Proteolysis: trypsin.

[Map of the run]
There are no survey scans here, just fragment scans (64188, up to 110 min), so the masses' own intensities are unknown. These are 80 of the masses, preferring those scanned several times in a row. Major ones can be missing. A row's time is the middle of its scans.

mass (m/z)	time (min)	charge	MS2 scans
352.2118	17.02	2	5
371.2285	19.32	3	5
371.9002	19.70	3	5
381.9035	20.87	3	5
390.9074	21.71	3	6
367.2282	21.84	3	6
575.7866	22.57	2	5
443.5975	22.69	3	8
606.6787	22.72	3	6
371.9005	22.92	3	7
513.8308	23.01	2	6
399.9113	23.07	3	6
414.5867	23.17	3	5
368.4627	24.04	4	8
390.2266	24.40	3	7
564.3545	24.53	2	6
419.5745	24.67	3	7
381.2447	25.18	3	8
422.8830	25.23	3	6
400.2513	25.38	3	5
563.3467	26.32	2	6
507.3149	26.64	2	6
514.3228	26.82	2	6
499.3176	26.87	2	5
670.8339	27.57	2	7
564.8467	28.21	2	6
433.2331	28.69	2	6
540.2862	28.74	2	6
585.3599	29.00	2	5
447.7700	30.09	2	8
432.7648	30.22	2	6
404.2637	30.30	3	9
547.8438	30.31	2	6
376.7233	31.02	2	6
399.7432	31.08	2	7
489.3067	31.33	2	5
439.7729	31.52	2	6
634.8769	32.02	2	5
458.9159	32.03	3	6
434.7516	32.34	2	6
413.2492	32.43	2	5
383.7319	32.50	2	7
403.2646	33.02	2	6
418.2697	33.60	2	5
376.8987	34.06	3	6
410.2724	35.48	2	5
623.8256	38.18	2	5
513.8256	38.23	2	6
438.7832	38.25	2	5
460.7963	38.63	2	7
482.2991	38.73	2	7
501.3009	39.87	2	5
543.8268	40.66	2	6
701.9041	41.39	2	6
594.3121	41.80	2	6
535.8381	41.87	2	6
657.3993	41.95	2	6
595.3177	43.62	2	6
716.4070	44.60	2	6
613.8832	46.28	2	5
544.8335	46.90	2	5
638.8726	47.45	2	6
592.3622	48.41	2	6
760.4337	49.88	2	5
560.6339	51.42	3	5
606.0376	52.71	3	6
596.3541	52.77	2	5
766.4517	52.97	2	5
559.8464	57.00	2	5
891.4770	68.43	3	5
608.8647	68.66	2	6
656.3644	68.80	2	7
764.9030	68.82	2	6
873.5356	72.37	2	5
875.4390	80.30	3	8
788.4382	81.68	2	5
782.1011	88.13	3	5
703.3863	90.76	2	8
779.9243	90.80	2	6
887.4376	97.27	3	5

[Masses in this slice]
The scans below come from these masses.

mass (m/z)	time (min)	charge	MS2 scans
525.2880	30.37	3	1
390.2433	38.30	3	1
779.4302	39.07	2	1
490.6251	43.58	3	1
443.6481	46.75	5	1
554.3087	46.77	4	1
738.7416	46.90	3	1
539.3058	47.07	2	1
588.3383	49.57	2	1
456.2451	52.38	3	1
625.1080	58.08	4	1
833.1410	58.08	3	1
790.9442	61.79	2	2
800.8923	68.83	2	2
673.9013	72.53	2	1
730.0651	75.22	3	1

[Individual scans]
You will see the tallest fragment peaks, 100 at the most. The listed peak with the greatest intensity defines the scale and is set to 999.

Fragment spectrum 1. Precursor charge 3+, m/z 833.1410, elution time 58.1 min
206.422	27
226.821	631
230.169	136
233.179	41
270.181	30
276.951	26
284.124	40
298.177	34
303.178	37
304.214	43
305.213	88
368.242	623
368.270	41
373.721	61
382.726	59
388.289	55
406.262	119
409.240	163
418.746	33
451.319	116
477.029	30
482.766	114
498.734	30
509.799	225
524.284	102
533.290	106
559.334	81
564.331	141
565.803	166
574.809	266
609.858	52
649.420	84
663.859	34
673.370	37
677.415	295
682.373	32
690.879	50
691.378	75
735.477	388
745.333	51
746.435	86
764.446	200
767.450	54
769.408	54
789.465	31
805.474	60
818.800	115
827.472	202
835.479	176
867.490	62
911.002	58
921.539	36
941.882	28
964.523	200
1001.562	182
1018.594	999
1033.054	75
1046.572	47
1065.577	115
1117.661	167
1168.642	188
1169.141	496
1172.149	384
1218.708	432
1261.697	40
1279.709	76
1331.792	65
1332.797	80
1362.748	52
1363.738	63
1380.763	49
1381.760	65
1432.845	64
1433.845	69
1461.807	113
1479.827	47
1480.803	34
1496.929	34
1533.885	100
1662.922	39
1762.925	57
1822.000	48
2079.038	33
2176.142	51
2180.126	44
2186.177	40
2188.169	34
Peaks accounted for: 284.124 [int PAD]; 298.177 [int TVP]; 304.214 [y2(2+)]; 305.213 [intact tag]; 368.242 [y3(2+)]; 406.262 [b1]; 451.319 [y1]; 509.799 [y6(2+)]; 559.334 [y7(2+)]; 564.331 [b3]; 609.858 [y8(2+)]; 649.420 [a4]; 677.415 [b4]; 735.477 [y3]; 746.435 [b5-H2O]; 764.446 [b5]; 767.450 [y11(2+)]; 827.472 [parent-NH3(3+)]; 835.479 [b6]; 867.490 [y13(2+)]; 911.002 [y14(2+)]; 921.539 [y5]; 964.523 [b7]; 1001.562 [y6-NH3]; 1018.594 [y6]; 1046.572 [y17(2+)]; 1065.577 [b8]; 1117.661 [y7]; 1218.708 [y8]; 1261.697 [b10-H2O]; 1279.709 [b10]; 1331.792 [y9]; 1332.797 [y9 M+1]; 1362.748 [b11-H2O]; 1380.763 [b11]; 1381.760 [b11 M+1]; 1432.845 [y10]; 1433.845 [y10 M+1]; 1461.807 [b12-H2O]; 1479.827 [b12]; 1533.885 [y11]; 1662.922 [y12]; 1762.925 [b15]
Call: (+304.21)-TTGLSAETTITVPADQRK(+304.21) (99%)

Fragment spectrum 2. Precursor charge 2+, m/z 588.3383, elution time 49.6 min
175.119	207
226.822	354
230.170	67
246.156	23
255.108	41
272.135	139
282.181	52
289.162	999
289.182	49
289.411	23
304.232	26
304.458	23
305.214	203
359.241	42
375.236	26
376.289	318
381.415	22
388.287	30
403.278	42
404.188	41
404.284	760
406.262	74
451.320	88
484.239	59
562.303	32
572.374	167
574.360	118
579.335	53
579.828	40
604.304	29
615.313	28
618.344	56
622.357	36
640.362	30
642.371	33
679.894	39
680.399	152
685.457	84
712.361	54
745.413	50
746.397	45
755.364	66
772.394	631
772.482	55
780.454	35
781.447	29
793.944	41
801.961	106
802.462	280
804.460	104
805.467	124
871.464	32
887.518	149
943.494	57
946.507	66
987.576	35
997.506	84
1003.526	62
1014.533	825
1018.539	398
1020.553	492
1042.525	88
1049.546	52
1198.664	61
Peaks accounted for: 175.119 [y1]; 272.135 [y2-NH3]; 282.181 [int PAL]; 289.162 [y2]; 305.214 [intact tag]; 376.289 [a1]; 404.188 [y3]; 404.284 [b1]; 484.239 [int PALSD]; 572.374 [b3]; 579.335 [parent-H2O(2+)]; 579.828 [parent-NH3(2+)]; 604.304 [y5]; 685.457 [b4]; 755.364 [y7-NH3]; 772.394 [y7]; 772.482 [b5]; 887.518 [b6]
Call: (+304.21)-VPALSDNR (99%)

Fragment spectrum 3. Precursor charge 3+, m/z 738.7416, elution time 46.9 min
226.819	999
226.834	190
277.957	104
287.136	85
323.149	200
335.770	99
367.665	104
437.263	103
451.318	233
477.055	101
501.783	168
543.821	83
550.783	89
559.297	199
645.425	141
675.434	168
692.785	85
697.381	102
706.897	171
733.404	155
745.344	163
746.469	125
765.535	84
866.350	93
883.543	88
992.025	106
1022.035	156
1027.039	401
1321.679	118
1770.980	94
Peaks accounted for: 437.263 [y4(2+)]; 451.318 [y1]; 501.783 [y5(2+)]; 550.783 [y6-NH3(2+)]; 559.297 [y6(2+)]; 645.425 [b4]; 746.469 [b5]
Call: (+304.21)-GGILTHVDDEERHK(+304.21) (99%)

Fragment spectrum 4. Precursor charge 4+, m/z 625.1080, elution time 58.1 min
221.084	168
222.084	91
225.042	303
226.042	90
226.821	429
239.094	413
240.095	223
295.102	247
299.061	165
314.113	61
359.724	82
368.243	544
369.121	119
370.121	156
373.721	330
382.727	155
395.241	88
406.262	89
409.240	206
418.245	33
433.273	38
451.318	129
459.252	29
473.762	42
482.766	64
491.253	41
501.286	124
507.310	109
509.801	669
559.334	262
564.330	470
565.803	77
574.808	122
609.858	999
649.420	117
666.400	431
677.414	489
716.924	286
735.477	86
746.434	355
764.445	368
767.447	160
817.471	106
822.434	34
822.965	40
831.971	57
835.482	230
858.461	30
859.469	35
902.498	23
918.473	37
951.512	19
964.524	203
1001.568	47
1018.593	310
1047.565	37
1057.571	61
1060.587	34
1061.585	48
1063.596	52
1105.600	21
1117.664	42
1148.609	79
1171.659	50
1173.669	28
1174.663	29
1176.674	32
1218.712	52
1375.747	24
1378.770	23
Same neutral mass as scan 1, in a different charge state and at about the same time. The peaks in common include scan 1's y3(2+), y6, y6(2+), y7, y7(2+), y8, y8(2+) and y11(2+).
Peaks accounted for: 368.243 [y3(2+)]; 406.262 [b1]; 451.318 [y1]; 501.286 [y6-NH3(2+)]; 507.310 [b2]; 509.801 [y6(2+)]; 559.334 [y7(2+)]; 564.330 [b3]; 609.858 [y8(2+)]; 649.420 [a4]; 666.400 [y9(2+)]; 677.414 [b4]; 716.924 [y10(2+)]; 735.477 [y3]; 746.434 [b5-H2O]; 764.445 [b5]; 767.447 [y11(2+)]; 817.471 [b6-H2O]; 822.965 [y12-H2O(2+)]; 831.971 [y12(2+)]; 835.482 [b6]; 902.498 [y14-NH3(2+)]; 964.524 [b7]; 1001.568 [y6-NH3]; 1018.593 [y6]; 1047.565 [b8-H2O]; 1117.664 [y7]; 1148.609 [b9-H2O]; 1218.712 [y8]
Call: (+304.21)-TTGLSAETTITVPADQRK(+304.21) (99%)

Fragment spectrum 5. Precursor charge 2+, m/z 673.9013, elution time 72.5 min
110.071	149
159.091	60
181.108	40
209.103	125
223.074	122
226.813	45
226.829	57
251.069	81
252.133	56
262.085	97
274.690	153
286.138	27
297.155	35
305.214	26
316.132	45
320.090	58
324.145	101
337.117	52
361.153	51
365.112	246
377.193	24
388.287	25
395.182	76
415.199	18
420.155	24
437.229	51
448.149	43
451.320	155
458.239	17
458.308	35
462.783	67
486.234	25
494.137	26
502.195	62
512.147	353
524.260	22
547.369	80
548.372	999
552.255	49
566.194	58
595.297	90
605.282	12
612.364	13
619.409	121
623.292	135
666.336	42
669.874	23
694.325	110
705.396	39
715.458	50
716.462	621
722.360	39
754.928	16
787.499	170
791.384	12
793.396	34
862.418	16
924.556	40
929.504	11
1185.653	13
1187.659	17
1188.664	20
Peaks accounted for: no ion series assigned
Call: no peptide assigned

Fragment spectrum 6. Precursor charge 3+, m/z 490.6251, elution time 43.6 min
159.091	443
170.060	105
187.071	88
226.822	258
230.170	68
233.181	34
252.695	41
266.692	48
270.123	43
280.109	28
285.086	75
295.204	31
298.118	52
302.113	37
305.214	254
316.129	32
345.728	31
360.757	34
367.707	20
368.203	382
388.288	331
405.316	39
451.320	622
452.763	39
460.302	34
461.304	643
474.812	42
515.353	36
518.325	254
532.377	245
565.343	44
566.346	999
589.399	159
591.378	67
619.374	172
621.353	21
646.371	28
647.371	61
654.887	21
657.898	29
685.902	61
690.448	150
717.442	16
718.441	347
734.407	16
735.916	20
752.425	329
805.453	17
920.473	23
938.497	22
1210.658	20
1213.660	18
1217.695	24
Peaks accounted for: 159.091 [immonium W]; 187.071 [int GE]; 266.692 [b2(2+)]; 295.204 [b3(2+)]; 298.118 [int EW-H2O]; 302.113 [int WD]; 305.214 [intact tag]; 316.129 [int EW]; 367.707 [y3-H2O(2+)]; 368.203 [y3-NH3(2+)]; 451.320 [y1]; 452.763 [b5(2+)]; 515.353 [b2-NH3]; 532.377 [b2]; 566.346 [y2]; 589.399 [b3]; 619.374 [int K(+304.21)GE]; 685.902 [y6(2+)]; 690.448 [a4]; 718.441 [b4]; 752.425 [y3]; 805.453 [int K(+304.21)GEW]; 920.473 [y5-H2O]; 938.497 [y5]
Call: VK(+304.21)GEWDK(+304.21) (99%)

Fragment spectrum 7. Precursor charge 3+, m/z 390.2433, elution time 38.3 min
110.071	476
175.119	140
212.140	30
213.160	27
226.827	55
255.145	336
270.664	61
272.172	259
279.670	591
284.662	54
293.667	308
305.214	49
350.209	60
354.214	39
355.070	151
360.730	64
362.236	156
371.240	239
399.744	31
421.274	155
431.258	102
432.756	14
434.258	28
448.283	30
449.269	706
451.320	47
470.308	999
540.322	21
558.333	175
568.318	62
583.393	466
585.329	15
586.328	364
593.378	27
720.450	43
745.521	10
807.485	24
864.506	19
Peaks accounted for: 110.071 [immonium H]; 175.119 [y1]; 213.160 [int IV]; 255.145 [y2-NH3]; 272.172 [y2]; 284.662 [b3-H2O(2+)]; 293.667 [b3(2+)]; 305.214 [intact tag]; 350.209 [b4(2+)]; 354.214 [y3-NH3]; 360.730 [y6(2+)]; 362.236 [b1]; 371.240 [y3]; 399.744 [b5(2+)]; 421.274 [a2]; 431.258 [b2-H2O]; 449.269 [b2]; 470.308 [y4]; 558.333 [a3]; 568.318 [b3-H2O]; 583.393 [y5]; 586.328 [b3]; 720.450 [y6]; 807.485 [y7]
Call: (+304.21)-GSHIVVPR (99%)

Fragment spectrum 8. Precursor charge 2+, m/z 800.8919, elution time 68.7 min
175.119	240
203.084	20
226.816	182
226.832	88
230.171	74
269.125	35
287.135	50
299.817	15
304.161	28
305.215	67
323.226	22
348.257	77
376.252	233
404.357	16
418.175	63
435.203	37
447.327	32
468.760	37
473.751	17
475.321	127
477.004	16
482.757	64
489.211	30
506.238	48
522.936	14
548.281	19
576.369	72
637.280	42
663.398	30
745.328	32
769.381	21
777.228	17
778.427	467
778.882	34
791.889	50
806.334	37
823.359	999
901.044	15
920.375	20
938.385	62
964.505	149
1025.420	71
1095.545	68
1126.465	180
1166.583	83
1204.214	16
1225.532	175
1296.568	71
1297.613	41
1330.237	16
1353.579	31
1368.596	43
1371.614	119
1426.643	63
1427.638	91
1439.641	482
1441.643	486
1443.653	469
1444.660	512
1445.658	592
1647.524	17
Peaks accounted for: 175.119 [y1]; 203.084 [int MA]; 287.135 [y2-NH3]; 304.161 [y2]; 305.215 [intact tag]; 348.257 [a1]; 376.252 [b1]; 418.175 [y3-NH3]; 435.203 [y3]; 447.327 [a2]; 475.321 [b2]; 489.211 [y4-NH3]; 506.238 [y4]; 576.369 [b3]; 637.280 [y5]; 663.398 [b4]; 778.427 [b5]; 791.889 [parent-H2O(2+)]; 806.334 [y6-NH3]; 823.359 [y6]; 920.375 [y7-H2O]; 938.385 [y7]; 964.505 [b6]; 1025.420 [y8]; 1095.545 [b7]; 1126.465 [y9]; 1166.583 [b8]; 1225.532 [y10]; 1297.613 [b9]
Call: (+304.21)-AVTSDWMAMER (99%)

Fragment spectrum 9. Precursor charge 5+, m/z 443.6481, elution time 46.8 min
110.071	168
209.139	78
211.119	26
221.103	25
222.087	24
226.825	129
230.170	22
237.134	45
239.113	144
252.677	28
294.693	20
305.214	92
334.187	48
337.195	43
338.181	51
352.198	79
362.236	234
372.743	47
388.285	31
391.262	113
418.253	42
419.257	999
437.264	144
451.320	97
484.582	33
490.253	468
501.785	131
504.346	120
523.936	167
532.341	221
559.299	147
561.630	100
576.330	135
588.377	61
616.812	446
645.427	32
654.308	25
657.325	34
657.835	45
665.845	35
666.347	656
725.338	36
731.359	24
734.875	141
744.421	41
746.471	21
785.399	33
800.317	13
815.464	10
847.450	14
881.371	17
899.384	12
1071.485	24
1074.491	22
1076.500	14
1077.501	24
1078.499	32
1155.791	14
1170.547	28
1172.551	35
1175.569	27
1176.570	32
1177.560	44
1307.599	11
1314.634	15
The same neutral mass as scan 3, at another charge and at about the same time. Recurring here: scan 3's b4, b5, y1, y4(2+), y5(2+) and y6(2+).
Peaks accounted for: 110.071 [immonium H]; 209.139 [int HV-CO]; 211.119 [int TH-CO]; 221.103 [int TH-H2O]; 237.134 [int HV]; 239.113 [int TH]; 294.693 [y2(2+)]; 305.214 [intact tag]; 334.187 [int LTH-H2O]; 338.181 [int THV]; 352.198 [int LTH]; 362.236 [b1]; 372.743 [y3(2+)]; 391.262 [a2]; 419.257 [b2]; 437.264 [y4(2+)]; 451.320 [y1]; 490.253 [y9(3+)]; 501.785 [y5(2+)]; 504.346 [a3]; 523.936 [y10(3+)]; 532.341 [b3]; 559.299 [y6(2+)]; 561.630 [y11(3+)]; 588.377 [y2]; 616.812 [y7(2+)]; 645.427 [b4]; 657.835 [y8-NH3(2+)]; 666.347 [y8(2+)]; 734.875 [y9(2+)]; 746.471 [b5]; 785.399 [y10(2+)]
Call: (+304.21)-GGILTHVDDEERHK(+304.21) (99%)

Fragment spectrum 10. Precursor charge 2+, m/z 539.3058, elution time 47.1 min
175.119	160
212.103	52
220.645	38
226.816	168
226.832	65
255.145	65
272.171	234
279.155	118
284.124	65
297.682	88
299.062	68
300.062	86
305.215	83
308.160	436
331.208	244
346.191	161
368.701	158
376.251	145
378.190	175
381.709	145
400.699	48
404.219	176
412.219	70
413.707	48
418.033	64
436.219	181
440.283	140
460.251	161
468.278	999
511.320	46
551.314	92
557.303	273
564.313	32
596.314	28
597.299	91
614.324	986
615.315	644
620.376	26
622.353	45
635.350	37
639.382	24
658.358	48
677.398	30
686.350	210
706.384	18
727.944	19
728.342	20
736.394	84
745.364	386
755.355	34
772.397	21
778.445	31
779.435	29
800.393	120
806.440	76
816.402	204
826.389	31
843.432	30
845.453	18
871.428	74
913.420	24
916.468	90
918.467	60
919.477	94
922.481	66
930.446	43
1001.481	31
Peaks accounted for: 175.119 [y1]; 255.145 [y2-NH3]; 272.171 [y2]; 305.215 [intact tag]; 376.251 [b1]; 620.376 [b3]; 677.398 [b4]; 778.445 [a5]; 806.440 [b5]
Call: (+304.21)-ALMGEPR (50%)
Apparently also in the isolation window: (+304.21)-YM(+15.99)ANAMGPEGVR, charge 3, m/z 539.27; its peaks: 331.208 [y3]; 460.251 [y4]; 557.303 [y5]; 614.324 [y6]; 615.315 [b2]; 686.350 [b3]; 745.364 [y7]; 800.393 [b4]; 816.402 [y8]; 871.428 [b5]; 930.446 [y9]; 1001.481 [y10]

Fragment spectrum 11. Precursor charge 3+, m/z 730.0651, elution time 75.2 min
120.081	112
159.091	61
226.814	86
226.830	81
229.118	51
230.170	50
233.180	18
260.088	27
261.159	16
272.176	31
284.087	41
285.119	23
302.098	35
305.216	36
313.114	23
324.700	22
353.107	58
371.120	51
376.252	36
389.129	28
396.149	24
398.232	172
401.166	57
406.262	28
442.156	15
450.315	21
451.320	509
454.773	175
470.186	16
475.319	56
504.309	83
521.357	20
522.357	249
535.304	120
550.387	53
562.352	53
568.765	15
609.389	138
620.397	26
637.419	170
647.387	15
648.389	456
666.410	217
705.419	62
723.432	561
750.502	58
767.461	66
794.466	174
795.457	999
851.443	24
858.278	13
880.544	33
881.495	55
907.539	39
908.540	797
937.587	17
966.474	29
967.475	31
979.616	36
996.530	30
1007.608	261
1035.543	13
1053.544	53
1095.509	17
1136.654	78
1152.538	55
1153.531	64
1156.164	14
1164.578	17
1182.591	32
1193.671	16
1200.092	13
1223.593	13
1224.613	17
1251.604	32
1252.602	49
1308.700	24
Peaks accounted for: 159.091 [immonium W]; 305.216 [intact tag]; 376.252 [b1]; 451.320 [y1]; 475.319 [b2]; 550.387 [y2]; 562.352 [b3]; 620.397 [y3-NH3]; 637.419 [y3]; 750.502 [y4]; 851.443 [b6]; 966.474 [b7]; 967.475 [b7 M+1]; 1095.509 [b8]; 1152.538 [b9]; 1153.531 [b9 M+1]; 1251.604 [b10]; 1252.602 [b10 M+1]
Call: (+304.21)-AVSSSDDEGVWLSVK(+304.21) picked at isotope +1 (99%)

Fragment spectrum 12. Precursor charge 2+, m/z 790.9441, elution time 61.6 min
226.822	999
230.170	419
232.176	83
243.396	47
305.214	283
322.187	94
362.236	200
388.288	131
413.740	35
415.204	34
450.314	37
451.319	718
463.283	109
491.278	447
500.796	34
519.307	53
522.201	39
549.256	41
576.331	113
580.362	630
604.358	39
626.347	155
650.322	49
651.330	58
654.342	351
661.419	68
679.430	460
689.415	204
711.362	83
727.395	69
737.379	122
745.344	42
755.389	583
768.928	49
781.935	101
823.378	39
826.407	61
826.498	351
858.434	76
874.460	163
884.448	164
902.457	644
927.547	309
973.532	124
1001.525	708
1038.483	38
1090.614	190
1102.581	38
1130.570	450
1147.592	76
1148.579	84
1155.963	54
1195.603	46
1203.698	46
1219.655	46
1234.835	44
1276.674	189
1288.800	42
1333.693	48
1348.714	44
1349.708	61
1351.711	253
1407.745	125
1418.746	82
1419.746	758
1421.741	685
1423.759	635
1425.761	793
Peaks accounted for: 305.214 [intact tag]; 362.236 [b1]; 451.319 [y1]; 463.283 [a2]; 491.278 [b2]; 580.362 [y2]; 626.347 [a3]; 654.342 [b3]; 661.419 [y3-H2O]; 679.430 [y3]; 727.395 [a4]; 737.379 [b4-H2O]; 755.389 [b4]; 781.935 [parent-H2O(2+)]; 826.498 [y4]; 874.460 [a5]; 884.448 [b5-H2O]; 902.457 [b5]; 927.547 [y5]; 973.532 [a6]; 1001.525 [b6]; 1090.614 [y6]; 1130.570 [b7]; 1219.655 [y7]
Call: (+304.21)-GEYTFVEK(+304.21) (99%)

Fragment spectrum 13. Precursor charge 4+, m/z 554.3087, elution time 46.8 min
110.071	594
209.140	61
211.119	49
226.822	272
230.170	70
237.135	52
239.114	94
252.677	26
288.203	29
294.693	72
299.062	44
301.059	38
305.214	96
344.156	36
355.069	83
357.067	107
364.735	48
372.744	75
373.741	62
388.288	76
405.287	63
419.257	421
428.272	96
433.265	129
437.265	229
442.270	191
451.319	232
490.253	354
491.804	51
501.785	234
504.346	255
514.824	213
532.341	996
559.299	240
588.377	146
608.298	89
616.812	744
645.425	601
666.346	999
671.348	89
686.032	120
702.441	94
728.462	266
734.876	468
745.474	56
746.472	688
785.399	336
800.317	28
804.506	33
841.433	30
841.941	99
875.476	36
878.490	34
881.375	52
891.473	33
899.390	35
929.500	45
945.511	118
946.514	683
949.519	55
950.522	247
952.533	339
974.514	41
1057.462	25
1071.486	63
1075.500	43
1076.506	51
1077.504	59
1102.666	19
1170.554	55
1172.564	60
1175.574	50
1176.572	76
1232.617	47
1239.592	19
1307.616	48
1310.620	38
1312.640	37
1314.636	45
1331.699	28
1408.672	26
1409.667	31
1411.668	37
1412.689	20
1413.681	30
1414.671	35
Same neutral mass as scan 9, in a different charge state and at about the same time. The peaks in common include scan 9's y4(2+), y5(2+), y6(2+), y7(2+), y8(2+), y9(2+), y9(3+) and y10(2+).
Peaks accounted for: 110.071 [immonium H]; 209.140 [int HV-CO]; 211.119 [int TH-CO]; 237.135 [int HV]; 239.114 [int TH]; 294.693 [y2(2+)]; 305.214 [intact tag]; 372.744 [y3(2+)]; 419.257 [b2]; 433.265 [b6-H2O(2+)]; 437.265 [y4(2+)]; 442.270 [b6(2+)]; 451.319 [y1]; 490.253 [y9(3+)]; 491.804 [b7(2+)]; 501.785 [y5(2+)]; 504.346 [a3]; 532.341 [b3]; 559.299 [y6(2+)]; 588.377 [y2]; 608.298 [y7-NH3(2+)]; 616.812 [y7(2+)]; 645.425 [b4]; 666.346 [y8(2+)]; 671.348 [b10(2+)]; 728.462 [b5-H2O]; 734.876 [y9(2+)]; 746.472 [b5]; 785.399 [y10(2+)]; 841.941 [y11(2+)]; 1232.617 [y7]
Call: (+304.21)-GGILTHVDDEERHK(+304.21) (99%)

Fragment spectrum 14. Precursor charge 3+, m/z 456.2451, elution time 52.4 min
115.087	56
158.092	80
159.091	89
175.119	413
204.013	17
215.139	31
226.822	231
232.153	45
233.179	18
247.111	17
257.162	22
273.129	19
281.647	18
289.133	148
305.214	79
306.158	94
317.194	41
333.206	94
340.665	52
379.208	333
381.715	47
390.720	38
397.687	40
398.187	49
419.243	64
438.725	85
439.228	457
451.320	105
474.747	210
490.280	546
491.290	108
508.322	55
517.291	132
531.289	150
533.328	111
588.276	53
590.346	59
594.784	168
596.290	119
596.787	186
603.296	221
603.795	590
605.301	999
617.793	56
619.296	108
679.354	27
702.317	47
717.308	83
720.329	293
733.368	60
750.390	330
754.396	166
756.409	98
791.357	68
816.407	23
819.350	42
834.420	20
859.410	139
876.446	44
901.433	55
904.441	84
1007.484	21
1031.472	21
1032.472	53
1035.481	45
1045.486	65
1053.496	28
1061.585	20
Peaks accounted for: 158.092 [y1-NH3]; 159.091 [immonium W]; 175.119 [y1]; 289.133 [y2-NH3]; 305.214 [intact tag]; 306.158 [y2]; 381.715 [b3(2+)]; 419.243 [y3]; 438.725 [y7(2+)]; 439.228 [b4(2+)]; 474.747 [b5(2+)]; 490.280 [y4]; 491.290 [b1]; 531.289 [b6(2+)]; 588.276 [y5-NH3]; 605.301 [y5]; 702.317 [y6-H2O]; 720.329 [y6]; 859.410 [y7-NH3]; 876.446 [y7]; 1061.585 [b6]
Call: (+304.21)-WRDDAIMR (99%)

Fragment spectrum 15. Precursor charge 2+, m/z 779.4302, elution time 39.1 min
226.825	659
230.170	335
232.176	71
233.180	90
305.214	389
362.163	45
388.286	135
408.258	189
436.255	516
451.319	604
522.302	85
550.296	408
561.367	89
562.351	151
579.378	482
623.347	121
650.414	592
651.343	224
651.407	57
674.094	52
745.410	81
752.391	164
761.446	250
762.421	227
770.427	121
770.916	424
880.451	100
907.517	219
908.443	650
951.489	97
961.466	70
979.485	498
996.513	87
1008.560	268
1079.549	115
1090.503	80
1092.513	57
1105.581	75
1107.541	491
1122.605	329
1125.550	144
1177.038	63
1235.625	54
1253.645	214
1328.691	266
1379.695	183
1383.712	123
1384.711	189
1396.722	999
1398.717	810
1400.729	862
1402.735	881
Peaks accounted for: 305.214 [intact tag]; 408.258 [a1]; 436.255 [b1]; 451.319 [y1]; 522.302 [a2]; 550.296 [b2]; 561.367 [y2-H2O]; 562.351 [y2-NH3]; 579.378 [y2]; 623.347 [a3]; 650.414 [y3]; 651.343 [b3]; 761.446 [y4-NH3]; 770.427 [parent-H2O(2+)]; 770.916 [parent-NH3(2+)]; 880.451 [a5]; 907.517 [y5]; 908.443 [b5]; 951.489 [a6]; 961.466 [b6-H2O]; 979.485 [b6]; 1008.560 [y6]; 1079.549 [a7]; 1090.503 [b7-NH3]; 1105.581 [y7-NH3]; 1107.541 [b7]; 1122.605 [y7]
Call: (+304.21)-MNTEQAQK(+304.21) (99%)

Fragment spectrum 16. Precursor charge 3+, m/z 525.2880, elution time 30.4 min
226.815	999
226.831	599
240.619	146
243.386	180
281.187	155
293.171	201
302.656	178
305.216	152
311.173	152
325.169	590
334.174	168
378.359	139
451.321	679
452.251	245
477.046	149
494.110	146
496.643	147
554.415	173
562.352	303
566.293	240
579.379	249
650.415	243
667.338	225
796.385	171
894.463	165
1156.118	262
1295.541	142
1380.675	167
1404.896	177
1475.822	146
Compared with scan 15, the neutral mass is about 16.00 Da heavier. Shared peaks include that scan's y1, y2 and y3. Shifted by that mass: that scan's b1 to 452.251, b2 to 566.293, b3 to 667.338.
Peaks accounted for: 305.216 [intact tag]; 451.321 [y1]; 452.251 [b1]; 562.352 [y2-NH3]; 566.293 [b2]; 579.379 [y2]; 650.415 [y3]; 667.338 [b3]; 796.385 [b4]
Call: (+304.21)-M(+15.99)NTEQAQK(+304.21) (99%)

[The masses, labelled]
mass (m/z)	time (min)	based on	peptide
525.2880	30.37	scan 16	(+304.21)-M(+15.99)NTEQAQK(+304.21)
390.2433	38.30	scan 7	(+304.21)-GSHIVVPR
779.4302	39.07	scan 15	(+304.21)-MNTEQAQK(+304.21)
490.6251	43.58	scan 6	VK(+304.21)GEWDK(+304.21)
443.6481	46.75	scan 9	(+304.21)-GGILTHVDDEERHK(+304.21)
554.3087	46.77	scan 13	(+304.21)-GGILTHVDDEERHK(+304.21)
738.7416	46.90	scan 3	(+304.21)-GGILTHVDDEERHK(+304.21)
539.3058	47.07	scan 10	(+304.21)-ALMGEPR (uncertain)
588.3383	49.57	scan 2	(+304.21)-VPALSDNR
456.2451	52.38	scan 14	(+304.21)-WRDDAIMR
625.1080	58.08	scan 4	(+304.21)-TTGLSAETTITVPADQRK(+304.21)
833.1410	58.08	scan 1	(+304.21)-TTGLSAETTITVPADQRK(+304.21)
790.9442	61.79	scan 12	(+304.21)-GEYTFVEK(+304.21)
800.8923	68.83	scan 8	(+304.21)-AVTSDWMAMER
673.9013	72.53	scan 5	no label
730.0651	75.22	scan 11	(+304.21)-AVSSSDDEGVWLSVK(+304.21) picked at isotope +1